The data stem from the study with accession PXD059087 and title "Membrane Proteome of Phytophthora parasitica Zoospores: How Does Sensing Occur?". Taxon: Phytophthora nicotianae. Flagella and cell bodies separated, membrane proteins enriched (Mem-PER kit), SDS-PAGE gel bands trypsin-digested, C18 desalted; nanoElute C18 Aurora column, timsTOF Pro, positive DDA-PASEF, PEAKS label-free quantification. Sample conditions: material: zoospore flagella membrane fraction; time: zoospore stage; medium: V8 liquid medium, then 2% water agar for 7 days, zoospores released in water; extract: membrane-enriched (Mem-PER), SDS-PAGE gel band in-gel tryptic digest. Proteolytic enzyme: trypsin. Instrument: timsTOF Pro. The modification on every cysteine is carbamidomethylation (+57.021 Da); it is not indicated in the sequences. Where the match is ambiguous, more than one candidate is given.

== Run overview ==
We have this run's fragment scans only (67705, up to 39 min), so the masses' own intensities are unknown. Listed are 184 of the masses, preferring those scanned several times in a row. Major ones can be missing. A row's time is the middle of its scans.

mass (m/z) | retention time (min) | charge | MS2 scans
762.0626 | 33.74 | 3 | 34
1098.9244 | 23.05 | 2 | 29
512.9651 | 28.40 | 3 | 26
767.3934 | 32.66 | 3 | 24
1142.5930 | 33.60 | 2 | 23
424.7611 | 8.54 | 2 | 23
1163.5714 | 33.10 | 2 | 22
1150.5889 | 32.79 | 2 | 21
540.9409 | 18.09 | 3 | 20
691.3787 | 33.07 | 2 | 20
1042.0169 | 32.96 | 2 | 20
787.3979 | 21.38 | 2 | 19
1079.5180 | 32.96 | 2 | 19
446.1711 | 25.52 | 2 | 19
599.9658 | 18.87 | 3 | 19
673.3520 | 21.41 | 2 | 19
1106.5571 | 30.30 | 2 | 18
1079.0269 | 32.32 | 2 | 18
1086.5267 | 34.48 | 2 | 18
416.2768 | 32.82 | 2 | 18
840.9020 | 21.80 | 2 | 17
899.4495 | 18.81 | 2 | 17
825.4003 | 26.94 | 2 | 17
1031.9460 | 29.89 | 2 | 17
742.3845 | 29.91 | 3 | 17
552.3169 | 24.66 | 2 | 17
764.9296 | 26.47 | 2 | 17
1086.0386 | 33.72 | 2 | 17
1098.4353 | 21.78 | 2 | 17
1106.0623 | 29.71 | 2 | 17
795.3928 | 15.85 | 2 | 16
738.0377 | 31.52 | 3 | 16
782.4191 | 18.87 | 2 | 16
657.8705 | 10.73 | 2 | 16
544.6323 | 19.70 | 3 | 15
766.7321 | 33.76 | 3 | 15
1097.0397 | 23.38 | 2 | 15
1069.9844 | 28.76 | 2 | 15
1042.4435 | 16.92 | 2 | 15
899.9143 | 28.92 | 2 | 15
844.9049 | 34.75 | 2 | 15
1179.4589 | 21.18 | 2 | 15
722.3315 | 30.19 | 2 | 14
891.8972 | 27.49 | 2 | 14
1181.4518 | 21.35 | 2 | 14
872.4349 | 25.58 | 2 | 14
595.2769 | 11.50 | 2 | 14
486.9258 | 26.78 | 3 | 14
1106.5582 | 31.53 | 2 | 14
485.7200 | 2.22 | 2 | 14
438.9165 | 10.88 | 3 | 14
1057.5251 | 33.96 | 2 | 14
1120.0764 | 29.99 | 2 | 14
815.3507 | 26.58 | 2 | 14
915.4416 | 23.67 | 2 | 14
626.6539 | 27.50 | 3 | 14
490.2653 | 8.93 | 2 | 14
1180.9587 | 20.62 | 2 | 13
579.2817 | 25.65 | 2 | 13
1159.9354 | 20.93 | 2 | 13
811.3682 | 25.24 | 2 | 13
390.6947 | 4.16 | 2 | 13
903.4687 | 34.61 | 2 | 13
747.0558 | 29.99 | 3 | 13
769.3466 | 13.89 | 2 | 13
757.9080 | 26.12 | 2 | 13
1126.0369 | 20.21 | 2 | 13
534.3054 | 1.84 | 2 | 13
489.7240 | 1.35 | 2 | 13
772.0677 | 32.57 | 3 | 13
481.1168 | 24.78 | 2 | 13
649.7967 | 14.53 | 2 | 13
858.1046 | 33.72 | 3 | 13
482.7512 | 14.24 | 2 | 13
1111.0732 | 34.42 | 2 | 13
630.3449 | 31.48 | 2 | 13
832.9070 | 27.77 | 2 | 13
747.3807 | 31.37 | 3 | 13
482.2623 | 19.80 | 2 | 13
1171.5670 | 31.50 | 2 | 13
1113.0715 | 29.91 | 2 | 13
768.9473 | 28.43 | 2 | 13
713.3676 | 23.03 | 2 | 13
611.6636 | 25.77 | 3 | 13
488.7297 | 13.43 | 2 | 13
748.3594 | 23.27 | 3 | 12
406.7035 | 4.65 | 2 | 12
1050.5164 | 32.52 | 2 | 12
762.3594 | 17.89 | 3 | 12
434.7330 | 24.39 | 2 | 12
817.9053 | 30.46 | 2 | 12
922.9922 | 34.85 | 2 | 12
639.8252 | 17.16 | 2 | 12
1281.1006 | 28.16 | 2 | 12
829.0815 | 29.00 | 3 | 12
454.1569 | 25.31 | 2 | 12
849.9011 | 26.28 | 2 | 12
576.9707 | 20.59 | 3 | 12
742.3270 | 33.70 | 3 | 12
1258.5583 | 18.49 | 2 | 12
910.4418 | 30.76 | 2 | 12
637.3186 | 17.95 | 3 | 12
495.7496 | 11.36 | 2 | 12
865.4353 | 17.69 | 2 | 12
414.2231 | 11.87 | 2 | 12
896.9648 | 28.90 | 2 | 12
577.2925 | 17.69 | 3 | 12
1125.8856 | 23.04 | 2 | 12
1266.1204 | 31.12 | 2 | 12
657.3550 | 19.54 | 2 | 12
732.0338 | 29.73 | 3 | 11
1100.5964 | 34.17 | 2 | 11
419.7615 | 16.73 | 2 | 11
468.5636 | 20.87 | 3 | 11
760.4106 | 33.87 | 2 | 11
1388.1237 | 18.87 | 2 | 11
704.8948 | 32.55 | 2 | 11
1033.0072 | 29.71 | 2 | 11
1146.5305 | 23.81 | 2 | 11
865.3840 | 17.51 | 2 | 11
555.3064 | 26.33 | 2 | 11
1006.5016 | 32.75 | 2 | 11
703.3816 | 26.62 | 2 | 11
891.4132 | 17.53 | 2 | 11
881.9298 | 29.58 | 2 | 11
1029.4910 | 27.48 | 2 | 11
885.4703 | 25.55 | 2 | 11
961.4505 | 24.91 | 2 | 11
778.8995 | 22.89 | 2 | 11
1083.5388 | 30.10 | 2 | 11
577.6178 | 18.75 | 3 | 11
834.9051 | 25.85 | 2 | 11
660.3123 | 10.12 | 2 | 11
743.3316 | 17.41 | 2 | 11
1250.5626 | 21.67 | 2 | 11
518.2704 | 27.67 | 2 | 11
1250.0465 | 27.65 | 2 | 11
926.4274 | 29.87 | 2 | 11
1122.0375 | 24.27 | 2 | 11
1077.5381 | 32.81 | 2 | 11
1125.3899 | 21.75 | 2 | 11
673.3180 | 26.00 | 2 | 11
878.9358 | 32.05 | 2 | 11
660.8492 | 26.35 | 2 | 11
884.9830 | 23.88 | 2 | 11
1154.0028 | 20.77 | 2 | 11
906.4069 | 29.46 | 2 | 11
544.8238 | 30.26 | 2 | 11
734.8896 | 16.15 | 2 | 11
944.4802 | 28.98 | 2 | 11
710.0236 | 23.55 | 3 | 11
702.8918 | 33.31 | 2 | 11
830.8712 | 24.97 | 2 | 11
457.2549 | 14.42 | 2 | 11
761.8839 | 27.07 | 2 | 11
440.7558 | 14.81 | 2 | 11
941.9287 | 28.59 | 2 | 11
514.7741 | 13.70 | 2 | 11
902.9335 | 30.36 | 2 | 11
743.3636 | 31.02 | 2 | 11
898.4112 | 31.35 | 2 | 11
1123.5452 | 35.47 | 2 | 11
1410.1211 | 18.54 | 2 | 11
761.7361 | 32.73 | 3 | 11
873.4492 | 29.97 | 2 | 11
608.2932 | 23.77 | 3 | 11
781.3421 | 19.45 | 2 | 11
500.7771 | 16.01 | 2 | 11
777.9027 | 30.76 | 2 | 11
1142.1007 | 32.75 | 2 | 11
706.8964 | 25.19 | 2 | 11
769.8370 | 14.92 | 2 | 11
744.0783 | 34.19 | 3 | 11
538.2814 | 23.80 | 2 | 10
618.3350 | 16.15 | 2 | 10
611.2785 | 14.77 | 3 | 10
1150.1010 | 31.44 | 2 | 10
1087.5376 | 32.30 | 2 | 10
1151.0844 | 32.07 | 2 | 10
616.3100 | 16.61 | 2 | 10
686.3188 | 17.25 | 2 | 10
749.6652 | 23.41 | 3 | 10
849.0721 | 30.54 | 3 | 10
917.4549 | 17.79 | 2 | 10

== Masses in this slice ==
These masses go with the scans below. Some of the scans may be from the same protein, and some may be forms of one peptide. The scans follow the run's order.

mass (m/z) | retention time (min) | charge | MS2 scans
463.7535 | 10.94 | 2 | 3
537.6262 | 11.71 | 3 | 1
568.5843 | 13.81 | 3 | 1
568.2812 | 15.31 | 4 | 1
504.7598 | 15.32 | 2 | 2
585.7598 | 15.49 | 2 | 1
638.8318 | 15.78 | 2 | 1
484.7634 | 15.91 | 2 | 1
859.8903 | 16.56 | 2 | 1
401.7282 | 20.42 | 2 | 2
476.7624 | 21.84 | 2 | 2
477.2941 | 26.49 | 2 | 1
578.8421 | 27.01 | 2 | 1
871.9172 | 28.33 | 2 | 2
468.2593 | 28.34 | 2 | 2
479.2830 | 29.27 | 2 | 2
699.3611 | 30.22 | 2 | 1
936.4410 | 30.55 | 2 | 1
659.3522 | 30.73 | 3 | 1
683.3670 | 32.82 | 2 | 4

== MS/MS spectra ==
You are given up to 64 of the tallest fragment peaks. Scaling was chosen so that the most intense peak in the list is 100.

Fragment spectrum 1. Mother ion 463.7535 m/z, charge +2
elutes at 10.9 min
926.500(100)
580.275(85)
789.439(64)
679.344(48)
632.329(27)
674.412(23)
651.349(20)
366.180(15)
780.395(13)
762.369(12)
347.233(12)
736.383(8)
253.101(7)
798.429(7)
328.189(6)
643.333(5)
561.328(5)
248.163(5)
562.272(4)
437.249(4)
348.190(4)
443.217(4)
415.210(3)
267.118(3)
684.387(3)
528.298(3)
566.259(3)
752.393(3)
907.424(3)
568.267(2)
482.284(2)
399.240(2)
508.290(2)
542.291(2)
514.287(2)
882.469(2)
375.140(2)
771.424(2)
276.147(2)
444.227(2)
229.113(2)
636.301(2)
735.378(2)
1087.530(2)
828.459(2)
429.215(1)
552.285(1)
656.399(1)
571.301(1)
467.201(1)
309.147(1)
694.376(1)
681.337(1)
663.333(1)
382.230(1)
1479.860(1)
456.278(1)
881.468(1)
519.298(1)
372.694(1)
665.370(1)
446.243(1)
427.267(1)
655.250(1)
Assignment: HDLVDVTK (very strong)
From: Alpha-N-acetylglucosaminidase (AM587_10013966, A0A0W8DC69)
Ion assignments: y2 at 248.163 | int DLV at 328.189 | y3 at 347.233 | b3 at 366.180 | int DLVD at 443.217 | a5 at 552.285 | y5 at 561.328 | b5-H2O at 562.272 | b5 at 580.275 | a6 at 651.349 | y6-H2O at 656.399 | y6 at 674.412 | b6 at 679.344 | y7-H2O at 771.424 | b7 at 780.395 | y7 at 789.439 | parent at 926.500

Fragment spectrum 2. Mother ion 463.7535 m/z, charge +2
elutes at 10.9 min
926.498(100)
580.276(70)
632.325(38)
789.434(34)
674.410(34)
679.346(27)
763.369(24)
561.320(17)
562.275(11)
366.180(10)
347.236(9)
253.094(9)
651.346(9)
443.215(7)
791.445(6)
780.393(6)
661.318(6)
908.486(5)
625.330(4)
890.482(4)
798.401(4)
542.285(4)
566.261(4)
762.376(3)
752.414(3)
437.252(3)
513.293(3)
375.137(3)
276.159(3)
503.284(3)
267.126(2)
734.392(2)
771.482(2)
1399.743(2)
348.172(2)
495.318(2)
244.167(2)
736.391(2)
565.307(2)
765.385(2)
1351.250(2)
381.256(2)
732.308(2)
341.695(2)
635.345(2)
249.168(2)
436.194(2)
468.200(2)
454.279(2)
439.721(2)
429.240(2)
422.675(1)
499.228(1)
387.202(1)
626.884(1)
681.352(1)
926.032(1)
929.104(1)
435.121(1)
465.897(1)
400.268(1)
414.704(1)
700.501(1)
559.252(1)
Same precursor as scan 1 and at about the same time. Shared peaks include that scan's b3, b5, b6, b7, y5, y6 and y7.
Assignment: HDLVDVTK (very strong)
From: Alpha-N-acetylglucosaminidase (AM587_10013966, A0A0W8DC69)
Ion assignments: b2 at 253.094 | b3-H2O at 348.172 | b3 at 366.180 | int DLVD at 443.215 | y5 at 561.320 | b5 at 580.276 | a6 at 651.346 | y6 at 674.410 | b6 at 679.346 | b7-H2O at 762.376 | b7 at 780.393 | y7 at 789.434 | parent at 926.498

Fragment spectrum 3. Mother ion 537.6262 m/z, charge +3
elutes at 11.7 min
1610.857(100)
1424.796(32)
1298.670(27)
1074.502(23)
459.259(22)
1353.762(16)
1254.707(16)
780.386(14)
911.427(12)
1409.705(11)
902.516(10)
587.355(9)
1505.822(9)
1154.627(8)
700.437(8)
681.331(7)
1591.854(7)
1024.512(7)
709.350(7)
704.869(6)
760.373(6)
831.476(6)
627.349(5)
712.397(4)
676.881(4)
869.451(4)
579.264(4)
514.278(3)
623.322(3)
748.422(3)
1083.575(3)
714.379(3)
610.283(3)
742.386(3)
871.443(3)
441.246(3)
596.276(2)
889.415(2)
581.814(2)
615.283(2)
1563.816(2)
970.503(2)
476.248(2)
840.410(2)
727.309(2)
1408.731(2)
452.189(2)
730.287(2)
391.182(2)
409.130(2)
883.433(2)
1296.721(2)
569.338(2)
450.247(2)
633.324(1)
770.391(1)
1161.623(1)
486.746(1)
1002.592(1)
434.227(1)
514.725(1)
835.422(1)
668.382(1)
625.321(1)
Assignment: ALQHCVAMLKPGTGK (very strong)
From: Alpha-N-acetylglucosaminidase (AM587_10013966, A0A0W8DC69)
Ion assignments: y5-H2O at 441.246 | b4 at 450.247 | y5 at 459.259 | y13^3 at 476.248 | y6-H2O at 569.338 | y6 at 587.355 | b5 at 610.283 | y7 at 700.437 | y13-H2O^2 at 704.869 | b6 at 709.350 | b7 at 780.386 | y8 at 831.476 | a8 at 883.433 | y9 at 902.516 | b8 at 911.427 | b9 at 1024.512 | y11 at 1161.623 | y12 at 1298.670 | y13-H2O at 1408.731 | y13-NH3 at 1409.705 | parent at 1610.857
Looks chimeric with: NAAVVALTHVNKEDK (3+), giving y3 at 391.182 | y5 at 633.324 | y7 at 869.451 | y8 at 970.503 | y10 at 1154.627

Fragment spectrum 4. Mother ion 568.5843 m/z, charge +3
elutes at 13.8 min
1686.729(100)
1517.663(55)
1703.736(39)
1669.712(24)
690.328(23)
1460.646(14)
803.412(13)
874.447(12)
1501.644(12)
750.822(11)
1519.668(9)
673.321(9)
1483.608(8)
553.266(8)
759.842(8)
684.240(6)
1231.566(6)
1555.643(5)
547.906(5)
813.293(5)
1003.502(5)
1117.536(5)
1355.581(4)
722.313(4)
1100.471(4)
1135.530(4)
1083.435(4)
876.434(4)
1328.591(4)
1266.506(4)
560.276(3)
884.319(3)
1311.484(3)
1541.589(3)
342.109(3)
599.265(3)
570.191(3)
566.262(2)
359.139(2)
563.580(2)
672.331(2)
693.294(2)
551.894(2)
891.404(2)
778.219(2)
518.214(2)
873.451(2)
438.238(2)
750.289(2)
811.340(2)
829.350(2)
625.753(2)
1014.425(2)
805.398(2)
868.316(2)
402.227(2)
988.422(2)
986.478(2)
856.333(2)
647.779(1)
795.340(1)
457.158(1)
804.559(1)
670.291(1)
Assignment: WGDNNNEAIHDYAGK (very strong)
From: Alpha-N-acetylglucosaminidase (AM587_10013966, A0A0W8DC69)
Ion assignments: b3 at 359.139 | y4 at 438.238 | y5 at 553.266 | b5-NH3 at 570.191 | y12^2 at 673.321 | b6-NH3 at 684.240 | y6 at 690.328 | y13-NH3^2 at 722.313 | b13^2 at 750.822 | y7 at 803.412 | b7-NH3 at 813.293 | y8 at 874.447 | b8-NH3 at 884.319 | y9-NH3 at 986.478 | y9 at 1003.502 | b9 at 1014.425 | y10 at 1117.536 | y11 at 1231.566 | b11 at 1266.506 | y12-NH3 at 1328.591 | y13 at 1460.646 | b13-NH3 at 1483.608 | y14 at 1517.663

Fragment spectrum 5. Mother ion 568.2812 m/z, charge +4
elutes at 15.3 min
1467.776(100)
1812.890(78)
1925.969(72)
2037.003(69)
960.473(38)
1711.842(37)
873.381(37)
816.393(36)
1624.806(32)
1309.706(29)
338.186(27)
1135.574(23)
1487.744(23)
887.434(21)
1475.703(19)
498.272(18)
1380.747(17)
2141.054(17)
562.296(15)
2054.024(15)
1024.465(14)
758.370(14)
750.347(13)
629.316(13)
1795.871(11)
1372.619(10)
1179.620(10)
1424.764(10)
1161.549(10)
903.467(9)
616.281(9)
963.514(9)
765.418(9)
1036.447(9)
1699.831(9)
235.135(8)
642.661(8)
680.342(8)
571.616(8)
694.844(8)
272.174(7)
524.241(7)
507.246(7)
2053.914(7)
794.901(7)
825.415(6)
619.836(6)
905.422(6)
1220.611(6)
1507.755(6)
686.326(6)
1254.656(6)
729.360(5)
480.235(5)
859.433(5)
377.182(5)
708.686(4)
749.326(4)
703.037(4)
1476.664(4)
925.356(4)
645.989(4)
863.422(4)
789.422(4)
Assignment: ESQLTSHVQVHHASIYDYR (very strong)
From: Alpha-N-acetylglucosaminidase (AM587_10013966, A0A0W8DC69)
Ion assignments: y2 at 338.186 | y4 at 616.281 | y16^3 at 642.661 | y11-NH3^2 at 686.326 | y11^2 at 694.844 | y5 at 729.360 | y6 at 816.393 | y7 at 887.434 | y9 at 1161.549 | y12 at 1487.744 | y13 at 1624.806 | y14 at 1711.842 | y15-NH3 at 1795.871 | y15 at 1812.890 | y16 at 1925.969 | y17-NH3 at 2037.003 | y17 at 2054.024 | y18 at 2141.054

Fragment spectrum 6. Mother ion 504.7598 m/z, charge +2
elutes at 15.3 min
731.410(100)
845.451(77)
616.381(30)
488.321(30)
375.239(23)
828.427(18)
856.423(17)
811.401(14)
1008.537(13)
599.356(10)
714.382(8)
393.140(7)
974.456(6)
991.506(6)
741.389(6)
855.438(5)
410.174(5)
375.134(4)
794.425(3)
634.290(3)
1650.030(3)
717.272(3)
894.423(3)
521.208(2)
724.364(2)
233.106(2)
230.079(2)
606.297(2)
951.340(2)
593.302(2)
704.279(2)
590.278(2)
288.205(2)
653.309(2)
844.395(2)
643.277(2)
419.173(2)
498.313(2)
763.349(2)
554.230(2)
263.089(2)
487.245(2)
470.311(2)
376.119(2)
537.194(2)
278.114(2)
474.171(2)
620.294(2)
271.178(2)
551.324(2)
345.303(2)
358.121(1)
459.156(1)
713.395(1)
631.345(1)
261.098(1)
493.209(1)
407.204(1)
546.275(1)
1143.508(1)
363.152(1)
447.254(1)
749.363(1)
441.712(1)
Assignment: YNDQISLR (very strong)
From: Alpha-N-acetylglucosaminidase (AM587_10013966, A0A0W8DC69)
Ion assignments: int ND at 230.079 | y2-NH3 at 271.178 | b2 at 278.114 | y2 at 288.205 | b3-H2O at 375.134 | y3 at 375.239 | b3-NH3 at 376.119 | b3 at 393.140 | y4-H2O at 470.311 | y4 at 488.321 | a4 at 493.209 | b4 at 521.208 | y5-NH3 at 599.356 | y5 at 616.381 | b5 at 634.290 | b6-NH3 at 704.279 | y6-H2O at 713.395 | y6-NH3 at 714.382 | y6 at 731.410 | y7-NH3 at 828.427 | y7 at 845.451

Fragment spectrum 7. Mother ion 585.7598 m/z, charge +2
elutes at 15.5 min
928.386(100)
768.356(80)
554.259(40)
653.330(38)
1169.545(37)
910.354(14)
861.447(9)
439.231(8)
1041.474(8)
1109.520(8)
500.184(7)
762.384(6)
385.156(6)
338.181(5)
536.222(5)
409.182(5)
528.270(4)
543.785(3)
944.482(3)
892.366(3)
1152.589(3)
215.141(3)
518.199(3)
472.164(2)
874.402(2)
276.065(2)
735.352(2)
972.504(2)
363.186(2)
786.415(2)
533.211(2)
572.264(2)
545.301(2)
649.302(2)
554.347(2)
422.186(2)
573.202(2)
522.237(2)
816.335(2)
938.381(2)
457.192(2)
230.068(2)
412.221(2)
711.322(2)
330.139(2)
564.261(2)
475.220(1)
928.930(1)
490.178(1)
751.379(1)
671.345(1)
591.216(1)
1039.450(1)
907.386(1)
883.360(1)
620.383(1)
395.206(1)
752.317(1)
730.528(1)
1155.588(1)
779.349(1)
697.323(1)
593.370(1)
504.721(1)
Assignment: ELCDVDTYR (very strong)
From: a variant or close relative of Alpha-N-acetylglucosaminidase (AM587_10013966, A0A0W8DC69)
Ion assignments: a2 at 215.141 | int CD at 276.065 | y2 at 338.181 | b3-H2O at 385.156 | y3 at 439.231 | b4-H2O at 500.184 | b4 at 518.199 | y4 at 554.259 | y5 at 653.330 | y6 at 768.356 | y7 at 928.386 | y8 at 1041.474

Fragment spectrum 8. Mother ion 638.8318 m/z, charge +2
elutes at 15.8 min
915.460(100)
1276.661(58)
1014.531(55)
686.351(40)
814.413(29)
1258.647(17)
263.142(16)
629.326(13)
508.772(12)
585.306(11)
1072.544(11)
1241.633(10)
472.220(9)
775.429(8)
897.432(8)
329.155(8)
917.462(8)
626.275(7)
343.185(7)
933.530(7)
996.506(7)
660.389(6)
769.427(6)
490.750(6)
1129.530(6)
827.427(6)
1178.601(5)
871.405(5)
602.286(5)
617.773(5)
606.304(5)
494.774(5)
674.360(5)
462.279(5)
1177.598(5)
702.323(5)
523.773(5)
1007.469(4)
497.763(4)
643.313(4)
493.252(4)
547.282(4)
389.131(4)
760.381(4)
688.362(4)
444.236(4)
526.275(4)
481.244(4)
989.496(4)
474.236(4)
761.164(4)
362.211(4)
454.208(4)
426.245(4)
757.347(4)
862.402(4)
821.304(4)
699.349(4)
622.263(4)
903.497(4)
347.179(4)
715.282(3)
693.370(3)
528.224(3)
Assignment: VYVTQTIQTSH (very strong)
From: Alpha-N-acetylglucosaminidase (AM587_10013966, A0A0W8DC69)
Ion assignments: b2 at 263.142 | b3 at 362.211 | y4-H2O at 454.208 | y4 at 472.220 | y5 at 585.306 | b6-H2O at 674.360 | y6 at 686.351 | y7 at 814.413 | y8 at 915.460 | y9 at 1014.531 | y10 at 1177.598 | y10 isotope at 1178.601 | parent at 1276.661

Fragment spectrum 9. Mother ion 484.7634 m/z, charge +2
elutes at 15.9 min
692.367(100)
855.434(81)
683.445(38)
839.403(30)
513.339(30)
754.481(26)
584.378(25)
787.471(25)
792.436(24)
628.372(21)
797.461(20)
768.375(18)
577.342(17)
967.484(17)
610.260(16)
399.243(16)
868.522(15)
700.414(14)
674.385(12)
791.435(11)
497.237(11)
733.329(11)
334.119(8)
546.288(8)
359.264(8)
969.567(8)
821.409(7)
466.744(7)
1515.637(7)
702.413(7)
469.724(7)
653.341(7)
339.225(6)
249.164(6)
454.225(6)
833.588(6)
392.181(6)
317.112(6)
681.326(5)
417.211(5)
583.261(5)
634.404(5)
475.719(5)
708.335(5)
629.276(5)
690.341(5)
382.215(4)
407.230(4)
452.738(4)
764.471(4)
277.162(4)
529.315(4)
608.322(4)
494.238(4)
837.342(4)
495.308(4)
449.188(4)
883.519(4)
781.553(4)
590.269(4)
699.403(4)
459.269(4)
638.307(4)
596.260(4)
Assignment: IYDAM(+15.99)IVK (strong)
From: Alpha-N-acetylglucosaminidase (AM587_10013966, A0A0W8DC69)
Ion assignments: a2 at 249.164 | y3 at 359.264 | b3 at 392.181 | y5-CH4SO at 513.339 | y5 at 577.342 | b5 at 610.260 | y6-CH4SO at 628.372 | y6 at 692.367 | y7-CH4SO at 791.435 | y7 at 855.434

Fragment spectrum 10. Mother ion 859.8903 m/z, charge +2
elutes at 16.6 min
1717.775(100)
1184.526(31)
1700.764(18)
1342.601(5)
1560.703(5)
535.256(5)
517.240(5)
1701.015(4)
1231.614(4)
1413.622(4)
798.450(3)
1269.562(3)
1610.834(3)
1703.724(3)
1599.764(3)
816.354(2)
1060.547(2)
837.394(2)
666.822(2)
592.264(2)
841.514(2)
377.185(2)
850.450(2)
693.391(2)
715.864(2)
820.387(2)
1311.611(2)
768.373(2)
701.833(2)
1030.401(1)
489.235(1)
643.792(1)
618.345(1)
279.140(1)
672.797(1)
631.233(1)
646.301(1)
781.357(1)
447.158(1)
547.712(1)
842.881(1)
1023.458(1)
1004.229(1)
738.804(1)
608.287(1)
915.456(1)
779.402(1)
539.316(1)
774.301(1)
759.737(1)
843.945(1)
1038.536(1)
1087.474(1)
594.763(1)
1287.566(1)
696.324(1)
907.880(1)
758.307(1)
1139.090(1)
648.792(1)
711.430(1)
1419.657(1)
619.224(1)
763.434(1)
Assignment: ASFAGTPSSSFSSSNRE (strong)
From: Uncharacterized protein (L914_18722, W2I2V0)
Ion assignments: b4 at 377.185 | b6-H2O at 517.240 | b6 at 535.256 | y10 at 1087.474 | y11 at 1184.526 | y13 at 1342.601 | y14 at 1413.622 | y15 at 1560.703

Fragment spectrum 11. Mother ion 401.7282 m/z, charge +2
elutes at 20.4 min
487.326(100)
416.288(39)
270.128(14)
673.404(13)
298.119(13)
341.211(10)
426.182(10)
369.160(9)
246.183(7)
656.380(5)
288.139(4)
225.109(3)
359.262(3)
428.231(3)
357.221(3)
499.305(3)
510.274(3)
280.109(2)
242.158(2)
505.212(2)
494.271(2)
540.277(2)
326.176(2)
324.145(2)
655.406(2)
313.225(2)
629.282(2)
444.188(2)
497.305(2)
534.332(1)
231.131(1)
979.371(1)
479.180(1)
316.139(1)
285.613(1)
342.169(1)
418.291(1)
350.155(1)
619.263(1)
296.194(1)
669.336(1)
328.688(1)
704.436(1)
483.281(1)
Assignment: EWAGLVK (very strong)
From: Alpha-N-acetylglucosaminidase (AM587_10013966, A0A0W8DC69)
Ion assignments: y2 at 246.183 | a2 at 288.139 | b2-H2O at 298.119 | y6-NH3^2 at 328.688 | y3 at 359.262 | b3-H2O at 369.160 | y4 at 416.288 | b4-H2O at 426.182 | int WAGL at 428.231 | b4 at 444.188 | y5 at 487.326 | y6-NH3 at 656.380 | y6 at 673.404

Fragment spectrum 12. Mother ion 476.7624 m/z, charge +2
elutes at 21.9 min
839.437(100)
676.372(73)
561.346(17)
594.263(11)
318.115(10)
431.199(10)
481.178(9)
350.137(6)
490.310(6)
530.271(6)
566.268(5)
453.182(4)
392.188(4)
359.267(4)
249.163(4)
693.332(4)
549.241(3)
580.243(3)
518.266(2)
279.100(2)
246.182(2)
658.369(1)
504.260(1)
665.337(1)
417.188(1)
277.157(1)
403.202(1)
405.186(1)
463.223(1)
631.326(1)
Relative to scan 9, this peptide measures about 16.00 Da lighter. The peaks in common include scan 9's b3 and y3. Moved by the same mass: that scan's b5 to 594.263, y5 to 561.346, y6 to 676.372, y7 to 839.437.
Assignment: IYDAMIVK (very strong)
From: Alpha-N-acetylglucosaminidase (AM587_10013966, A0A0W8DC69)
Ion assignments: y2 at 246.182 | a2 at 249.163 | b2 at 277.157 | int YD at 279.100 | int DAM at 318.115 | int YDA at 350.137 | y3 at 359.267 | b3 at 392.188 | int DAMI at 431.199 | b4 at 463.223 | int YDAM at 481.178 | y4 at 490.310 | y5 at 561.346 | a5 at 566.268 | b5 at 594.263 | y6-H2O at 658.369 | y6 at 676.372 | y7 at 839.437

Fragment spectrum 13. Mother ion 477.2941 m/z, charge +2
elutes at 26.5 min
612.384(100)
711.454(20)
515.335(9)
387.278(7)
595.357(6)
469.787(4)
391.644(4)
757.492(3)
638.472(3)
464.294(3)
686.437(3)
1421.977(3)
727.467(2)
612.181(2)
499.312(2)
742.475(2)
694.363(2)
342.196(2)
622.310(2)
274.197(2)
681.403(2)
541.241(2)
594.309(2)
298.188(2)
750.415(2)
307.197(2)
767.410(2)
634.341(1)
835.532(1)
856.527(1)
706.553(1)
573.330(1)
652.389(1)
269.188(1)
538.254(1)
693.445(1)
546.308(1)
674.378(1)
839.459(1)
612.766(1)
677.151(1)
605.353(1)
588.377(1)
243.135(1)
Assignment: ELVPQLVR (very strong)
From: Uncharacterized protein (L914_18722, W2I2V0)
Ion assignments: b2 at 243.135 | b3 at 342.196 | y3 at 387.278 | y4 at 515.335 | y5-NH3 at 595.357 | y5 at 612.384 | y6 at 711.454

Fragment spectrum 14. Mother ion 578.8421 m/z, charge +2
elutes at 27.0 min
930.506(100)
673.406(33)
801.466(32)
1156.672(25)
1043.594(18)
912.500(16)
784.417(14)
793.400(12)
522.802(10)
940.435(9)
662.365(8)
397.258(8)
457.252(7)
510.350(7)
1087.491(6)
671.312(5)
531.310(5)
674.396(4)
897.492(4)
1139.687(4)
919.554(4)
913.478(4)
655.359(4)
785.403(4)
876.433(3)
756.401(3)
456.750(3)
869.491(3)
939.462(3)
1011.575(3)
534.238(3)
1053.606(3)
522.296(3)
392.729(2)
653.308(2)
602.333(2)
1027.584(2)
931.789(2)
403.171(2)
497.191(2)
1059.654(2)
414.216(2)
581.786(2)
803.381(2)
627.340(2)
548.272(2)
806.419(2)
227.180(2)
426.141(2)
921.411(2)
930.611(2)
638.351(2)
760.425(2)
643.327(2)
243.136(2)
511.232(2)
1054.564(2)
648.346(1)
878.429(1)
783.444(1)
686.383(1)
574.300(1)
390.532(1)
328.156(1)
Assignment: LLEQYIHLK (very strong)
From: Alpha-N-acetylglucosaminidase (AM587_10013966, A0A0W8DC69)
Ion assignments: b2 at 227.180 | int LE at 243.136 | y6-NH3^2 at 392.729 | y3 at 397.258 | int YIH at 414.216 | y7-H2O^2 at 456.750 | y7-NH3^2 at 457.252 | y4 at 510.350 | y8^2 at 522.296 | y5 at 673.406 | b6 at 760.425 | y6 at 801.466 | a7 at 869.491 | b7 at 897.492 | y7-H2O at 912.500 | y7-NH3 at 913.478 | y7 at 930.506 | y8 at 1043.594 | parent at 1156.672

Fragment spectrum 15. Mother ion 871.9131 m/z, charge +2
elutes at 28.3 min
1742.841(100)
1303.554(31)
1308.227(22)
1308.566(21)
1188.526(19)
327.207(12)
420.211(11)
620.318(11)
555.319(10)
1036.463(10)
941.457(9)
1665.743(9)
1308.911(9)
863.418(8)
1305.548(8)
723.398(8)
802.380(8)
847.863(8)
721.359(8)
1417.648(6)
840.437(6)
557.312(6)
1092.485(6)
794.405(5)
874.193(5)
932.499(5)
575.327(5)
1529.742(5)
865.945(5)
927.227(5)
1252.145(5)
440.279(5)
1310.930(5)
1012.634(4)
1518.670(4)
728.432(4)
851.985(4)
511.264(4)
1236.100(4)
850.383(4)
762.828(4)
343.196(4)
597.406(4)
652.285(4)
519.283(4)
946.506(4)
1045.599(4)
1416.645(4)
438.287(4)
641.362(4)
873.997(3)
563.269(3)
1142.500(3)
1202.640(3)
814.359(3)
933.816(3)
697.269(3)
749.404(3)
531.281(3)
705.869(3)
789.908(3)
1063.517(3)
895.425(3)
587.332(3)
Assignment: AAAILDSCFSSTVSADK (very strong)
From: Uncharacterized protein (L914_18722, W2I2V0)
Ion assignments: b4 at 327.207 | y4 at 420.211 | b5 at 440.279 | y5 at 519.283 | b6 at 555.319 | y6 at 620.318 | y12^2 at 652.285 | y8 at 794.405 | b8 at 802.380 | parent-NH3^2 at 863.418 | y9 at 941.457 | b10 at 1036.463 | y11 at 1188.526 | y12 at 1303.554 | y13 at 1416.645 | y13 isotope at 1417.648 | y14 at 1529.742 | parent at 1742.841

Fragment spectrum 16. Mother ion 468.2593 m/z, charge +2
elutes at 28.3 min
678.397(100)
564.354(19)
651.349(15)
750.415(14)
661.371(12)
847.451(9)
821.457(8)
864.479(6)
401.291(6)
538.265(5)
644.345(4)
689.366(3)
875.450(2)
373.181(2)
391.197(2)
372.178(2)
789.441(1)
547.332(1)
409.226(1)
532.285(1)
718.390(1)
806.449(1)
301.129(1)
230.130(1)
Assignment: AWNYLLR (very strong)
From: Alpha-N-acetylglucosaminidase (AM587_10013966, A0A0W8DC69)
Ion assignments: a2 at 230.130 | int WN at 301.129 | int NYL at 391.197 | y3 at 401.291 | y4-NH3 at 547.332 | y4 at 564.354 | y5-NH3 at 661.371 | y5 at 678.397 | y6-NH3 at 847.451 | y6 at 864.479
Looks chimeric with: LAVLEFSR (2+), giving y4 at 538.265 | y5 at 651.349 | y6 at 750.415 | y7 at 821.457

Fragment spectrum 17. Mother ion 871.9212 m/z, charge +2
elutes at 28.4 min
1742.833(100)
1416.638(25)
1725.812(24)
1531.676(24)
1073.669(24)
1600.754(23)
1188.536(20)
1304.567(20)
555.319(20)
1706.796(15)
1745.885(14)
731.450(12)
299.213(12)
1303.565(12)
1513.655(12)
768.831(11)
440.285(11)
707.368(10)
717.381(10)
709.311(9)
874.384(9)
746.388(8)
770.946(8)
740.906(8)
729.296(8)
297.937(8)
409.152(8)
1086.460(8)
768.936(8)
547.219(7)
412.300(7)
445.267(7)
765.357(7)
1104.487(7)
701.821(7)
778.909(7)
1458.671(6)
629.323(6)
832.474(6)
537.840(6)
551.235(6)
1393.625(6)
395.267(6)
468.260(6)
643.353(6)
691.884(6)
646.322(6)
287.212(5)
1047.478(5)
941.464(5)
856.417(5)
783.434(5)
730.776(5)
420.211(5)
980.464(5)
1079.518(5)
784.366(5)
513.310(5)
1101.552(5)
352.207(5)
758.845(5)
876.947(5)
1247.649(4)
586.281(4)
The same precursor as scan 15 and at about the same time. The peaks in common include that scan's b5, b6, y4, y9, y11, y12 and y13.
Assignment: AAAILDSCFSSTVSADK (very strong)
From: Uncharacterized protein (L914_18722, W2I2V0)
Ion assignments: y4 at 420.211 | b5 at 440.285 | b6 at 555.319 | y7 at 707.368 | y14^2 at 765.357 | b8-H2O at 784.366 | y9 at 941.464 | y11 at 1188.536 | y12 at 1303.565 | y13 at 1416.638 | y15 at 1600.754 | parent at 1742.833

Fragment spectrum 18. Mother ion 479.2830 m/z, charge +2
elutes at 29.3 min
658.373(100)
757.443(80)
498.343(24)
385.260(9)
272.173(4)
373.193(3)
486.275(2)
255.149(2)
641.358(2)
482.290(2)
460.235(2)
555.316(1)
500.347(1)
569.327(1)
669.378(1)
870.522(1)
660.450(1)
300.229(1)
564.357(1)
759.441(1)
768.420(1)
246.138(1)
Assignment: SLVCLIPR (very strong)
From: Alpha-N-acetylglucosaminidase (AM587_10013966, A0A0W8DC69)
Ion assignments: y2-NH3 at 255.149 | y2 at 272.173 | int LVC at 373.193 | y3 at 385.260 | int LVCL at 486.275 | y4 at 498.343 | y5 at 658.373 | y6 at 757.443 | y7 at 870.522

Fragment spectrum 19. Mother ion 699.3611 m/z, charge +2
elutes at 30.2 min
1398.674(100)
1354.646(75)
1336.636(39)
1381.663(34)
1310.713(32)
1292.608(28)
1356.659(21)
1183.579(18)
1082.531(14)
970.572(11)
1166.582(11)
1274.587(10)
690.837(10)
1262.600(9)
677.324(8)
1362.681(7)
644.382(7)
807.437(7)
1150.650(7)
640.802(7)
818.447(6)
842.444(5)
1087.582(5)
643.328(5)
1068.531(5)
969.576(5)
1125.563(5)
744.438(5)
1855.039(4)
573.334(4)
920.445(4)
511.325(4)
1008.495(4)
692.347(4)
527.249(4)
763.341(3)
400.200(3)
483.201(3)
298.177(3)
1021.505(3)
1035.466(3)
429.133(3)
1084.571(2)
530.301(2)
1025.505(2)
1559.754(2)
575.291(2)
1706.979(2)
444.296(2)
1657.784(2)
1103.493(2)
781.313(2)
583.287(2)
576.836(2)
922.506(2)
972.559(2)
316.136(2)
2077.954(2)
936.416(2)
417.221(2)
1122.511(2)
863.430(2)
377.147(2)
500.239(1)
Assignment: LTTGW(+31.99)YAEVLGR (strong)
From: Alpha-N-acetylglucosaminidase (AM587_10013966, A0A0W8DC69)
Ion assignments: b3-H2O at 298.177 | y4 at 444.296 | y5 at 573.334 | y10-H2O^2 at 583.287 | y6 at 644.382 | parent-NH3^2 at 690.837 | y7 at 807.437 | b8-H2O at 936.416 | y8-NH3 at 1008.495 | y8 at 1025.505 | b9-H2O at 1035.466 | y9 at 1082.531 | b10 at 1166.582 | y10 at 1183.579

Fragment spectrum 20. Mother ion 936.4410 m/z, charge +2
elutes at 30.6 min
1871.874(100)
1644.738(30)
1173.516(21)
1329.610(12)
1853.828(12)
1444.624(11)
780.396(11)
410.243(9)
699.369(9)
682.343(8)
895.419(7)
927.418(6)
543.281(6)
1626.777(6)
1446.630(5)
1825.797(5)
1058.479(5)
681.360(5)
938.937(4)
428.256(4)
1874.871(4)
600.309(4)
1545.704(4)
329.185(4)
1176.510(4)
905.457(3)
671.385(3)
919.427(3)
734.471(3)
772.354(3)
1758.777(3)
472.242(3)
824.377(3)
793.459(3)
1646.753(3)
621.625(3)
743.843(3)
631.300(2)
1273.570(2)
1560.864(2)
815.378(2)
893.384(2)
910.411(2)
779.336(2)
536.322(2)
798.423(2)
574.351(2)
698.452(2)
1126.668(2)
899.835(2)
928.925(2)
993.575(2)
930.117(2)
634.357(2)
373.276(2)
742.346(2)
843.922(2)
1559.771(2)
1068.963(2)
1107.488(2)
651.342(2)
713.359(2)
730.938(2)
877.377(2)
Assignment: NITVDGVDYDEDYVVR (very strong)
From: Alpha-N-acetylglucosaminidase (AM587_10013966, A0A0W8DC69)
Ion assignments: b3 at 329.185 | b4-H2O at 410.243 | b4 at 428.256 | y4 at 536.322 | b5 at 543.281 | b6 at 600.309 | y5 at 651.342 | b7-H2O at 681.360 | b7-NH3 at 682.343 | b7 at 699.369 | y13^2 at 772.354 | y6 at 780.396 | y7 at 895.419 | parent-H2O^2 at 927.418 | y8 at 1058.479 | y9 at 1173.516 | y11 at 1329.610 | y12 at 1444.624 | y14 at 1644.738 | parent at 1871.874

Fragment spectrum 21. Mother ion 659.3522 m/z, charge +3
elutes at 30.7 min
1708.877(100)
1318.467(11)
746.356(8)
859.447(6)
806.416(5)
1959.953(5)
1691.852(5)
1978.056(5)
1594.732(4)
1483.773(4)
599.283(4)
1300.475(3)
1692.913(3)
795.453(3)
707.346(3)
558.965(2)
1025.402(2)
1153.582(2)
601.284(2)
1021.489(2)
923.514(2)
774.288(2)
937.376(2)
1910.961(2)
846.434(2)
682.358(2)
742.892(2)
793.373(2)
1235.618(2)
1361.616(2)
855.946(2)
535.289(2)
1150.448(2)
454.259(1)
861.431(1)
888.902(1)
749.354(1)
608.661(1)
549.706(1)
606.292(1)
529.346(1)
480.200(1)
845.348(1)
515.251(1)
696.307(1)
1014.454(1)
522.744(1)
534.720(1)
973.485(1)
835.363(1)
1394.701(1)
Assignment: GPLPQAFIDNQHELQLR (strong)
From: Alpha-N-acetylglucosaminidase (AM587_10013966, A0A0W8DC69)
Ion assignments: y4 at 529.346 | y6 at 795.453 | y13^2 at 806.416 | y14-NH3^2 at 846.434 | y7 at 923.514 | y11-H2O at 1394.701 | y12 at 1483.773 | y14-NH3 at 1691.852 | y14 at 1708.877

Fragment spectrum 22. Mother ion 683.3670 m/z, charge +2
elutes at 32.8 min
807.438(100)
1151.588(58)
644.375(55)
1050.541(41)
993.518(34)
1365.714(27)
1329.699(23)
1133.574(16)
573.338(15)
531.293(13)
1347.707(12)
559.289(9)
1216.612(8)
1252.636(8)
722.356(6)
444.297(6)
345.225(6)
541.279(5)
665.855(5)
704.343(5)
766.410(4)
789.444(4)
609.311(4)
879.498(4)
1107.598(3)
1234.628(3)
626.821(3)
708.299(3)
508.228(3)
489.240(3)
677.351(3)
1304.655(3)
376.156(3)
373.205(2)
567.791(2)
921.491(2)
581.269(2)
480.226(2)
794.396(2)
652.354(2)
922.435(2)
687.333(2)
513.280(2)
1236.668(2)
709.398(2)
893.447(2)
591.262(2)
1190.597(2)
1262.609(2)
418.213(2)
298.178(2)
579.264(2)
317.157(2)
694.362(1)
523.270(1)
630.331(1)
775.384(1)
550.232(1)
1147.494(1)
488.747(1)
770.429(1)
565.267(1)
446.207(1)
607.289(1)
Compared with scan 19, the neutral mass is about 31.99 Da lighter. The peaks in common include scan 19's y4, y5, y6 and y7. Shifted by that mass: that scan's y8 to 993.518, y9 to 1050.541, y10 to 1151.588.
Assignment: LTTGWYAEVLGR (very strong)
From: Alpha-N-acetylglucosaminidase (AM587_10013966, A0A0W8DC69)
Ion assignments: b3-H2O at 298.178 | y3 at 345.225 | b4 at 373.205 | y4 at 444.297 | int TTGW at 446.207 | y8-NH3^2 at 488.747 | a5 at 531.293 | b5-H2O at 541.279 | int WYAE at 550.232 | b5 at 559.289 | y5 at 573.338 | y11^2 at 626.821 | y6 at 644.375 | a6 at 694.362 | b6-H2O at 704.343 | b6 at 722.356 | b7-H2O at 775.384 | y7 at 807.438 | b8 at 922.435 | y8 at 993.518 | y9 at 1050.541 | y10-H2O at 1133.574 | y10 at 1151.588 | y11-H2O at 1234.628 | y11 at 1252.636 | parent at 1365.714

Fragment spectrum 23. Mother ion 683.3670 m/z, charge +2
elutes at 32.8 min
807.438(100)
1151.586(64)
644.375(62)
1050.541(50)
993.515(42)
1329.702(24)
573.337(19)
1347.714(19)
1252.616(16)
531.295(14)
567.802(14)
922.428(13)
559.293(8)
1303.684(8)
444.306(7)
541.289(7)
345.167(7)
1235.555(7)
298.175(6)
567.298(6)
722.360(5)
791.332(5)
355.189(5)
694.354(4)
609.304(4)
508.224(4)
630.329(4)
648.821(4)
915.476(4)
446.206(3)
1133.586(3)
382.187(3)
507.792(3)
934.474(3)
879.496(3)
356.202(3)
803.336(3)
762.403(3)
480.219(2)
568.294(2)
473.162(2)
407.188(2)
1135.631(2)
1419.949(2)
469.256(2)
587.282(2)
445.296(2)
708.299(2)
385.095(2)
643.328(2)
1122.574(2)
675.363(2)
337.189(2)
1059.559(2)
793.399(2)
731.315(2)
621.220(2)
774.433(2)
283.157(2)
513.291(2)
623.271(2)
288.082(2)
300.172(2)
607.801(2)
The same precursor as scan 22 and at about the same time. Recurring here: that scan's b8, y5, y6, y7, y8, y9, y10 and y11.
Assignment: LTTGWYAEVLGR (very strong)
From: Alpha-N-acetylglucosaminidase (AM587_10013966, A0A0W8DC69)
Ion assignments: b3-H2O at 298.175 | int TTGW at 446.206 | int TGWY at 508.224 | a5 at 531.295 | b5 at 559.293 | y10-H2O^2 at 567.298 | y5 at 573.337 | y6 at 644.375 | a6 at 694.354 | b6 at 722.360 | b7 at 793.399 | y7 at 807.438 | b8 at 922.428 | y8 at 993.515 | y9 at 1050.541 | y10-H2O at 1133.586 | y10 at 1151.586 | y11 at 1252.616

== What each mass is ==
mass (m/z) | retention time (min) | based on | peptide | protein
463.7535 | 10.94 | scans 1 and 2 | HDLVDVTK | Alpha-N-acetylglucosaminidase (A0A0W8DC69)
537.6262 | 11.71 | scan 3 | ALQHCVAMLKPGTGK | Alpha-N-acetylglucosaminidase (A0A0W8DC69)
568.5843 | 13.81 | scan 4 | WGDNNNEAIHDYAGK | Alpha-N-acetylglucosaminidase (A0A0W8DC69)
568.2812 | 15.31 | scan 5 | ESQLTSHVQVHHASIYDYR | Alpha-N-acetylglucosaminidase (A0A0W8DC69)
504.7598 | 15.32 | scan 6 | YNDQISLR | Alpha-N-acetylglucosaminidase (A0A0W8DC69)
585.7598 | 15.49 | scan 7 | ELCDVDTYR | a variant or close relative of Alpha-N-acetylglucosaminidase (A0A0W8DC69)
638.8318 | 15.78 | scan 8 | VYVTQTIQTSH | Alpha-N-acetylglucosaminidase (A0A0W8DC69)
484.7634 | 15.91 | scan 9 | IYDAM(+15.99)IVK | Alpha-N-acetylglucosaminidase (A0A0W8DC69)
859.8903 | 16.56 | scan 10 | ASFAGTPSSSFSSSNRE | Uncharacterized protein (W2I2V0)
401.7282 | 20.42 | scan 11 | EWAGLVK | Alpha-N-acetylglucosaminidase (A0A0W8DC69)
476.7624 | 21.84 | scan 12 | IYDAMIVK | Alpha-N-acetylglucosaminidase (A0A0W8DC69)
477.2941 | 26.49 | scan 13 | ELVPQLVR | Uncharacterized protein (W2I2V0)
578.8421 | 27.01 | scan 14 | LLEQYIHLK | Alpha-N-acetylglucosaminidase (A0A0W8DC69)
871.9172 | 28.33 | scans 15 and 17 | AAAILDSCFSSTVSADK | Uncharacterized protein (W2I2V0)
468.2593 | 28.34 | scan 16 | AWNYLLR | Alpha-N-acetylglucosaminidase (A0A0W8DC69)
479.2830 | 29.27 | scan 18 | SLVCLIPR | Alpha-N-acetylglucosaminidase (A0A0W8DC69)
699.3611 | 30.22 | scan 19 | LTTGW(+31.99)YAEVLGR | Alpha-N-acetylglucosaminidase (A0A0W8DC69)
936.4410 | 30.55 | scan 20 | NITVDGVDYDEDYVVR | Alpha-N-acetylglucosaminidase (A0A0W8DC69)
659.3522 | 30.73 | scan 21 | GPLPQAFIDNQHELQLR | Alpha-N-acetylglucosaminidase (A0A0W8DC69)
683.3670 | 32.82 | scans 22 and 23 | LTTGWYAEVLGR | Alpha-N-acetylglucosaminidase (A0A0W8DC69)

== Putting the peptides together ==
- Scans 1, 2, 3, 4, 5, 6, 7, 8, 9, 11, 12, 14, 16, 18, 19, 20, 21, 22 and 23: 15 peptides of Alpha-N-acetylglucosaminidase (AM587_10013966, A0A0W8DC69) or of its close relatives.
- Scans 10, 13, 15 and 17: 3 peptides of Uncharacterized protein (L914_18722, W2I2V0). These scans cover residues 18-34, 257-273 and 449-456 of its 480 residues.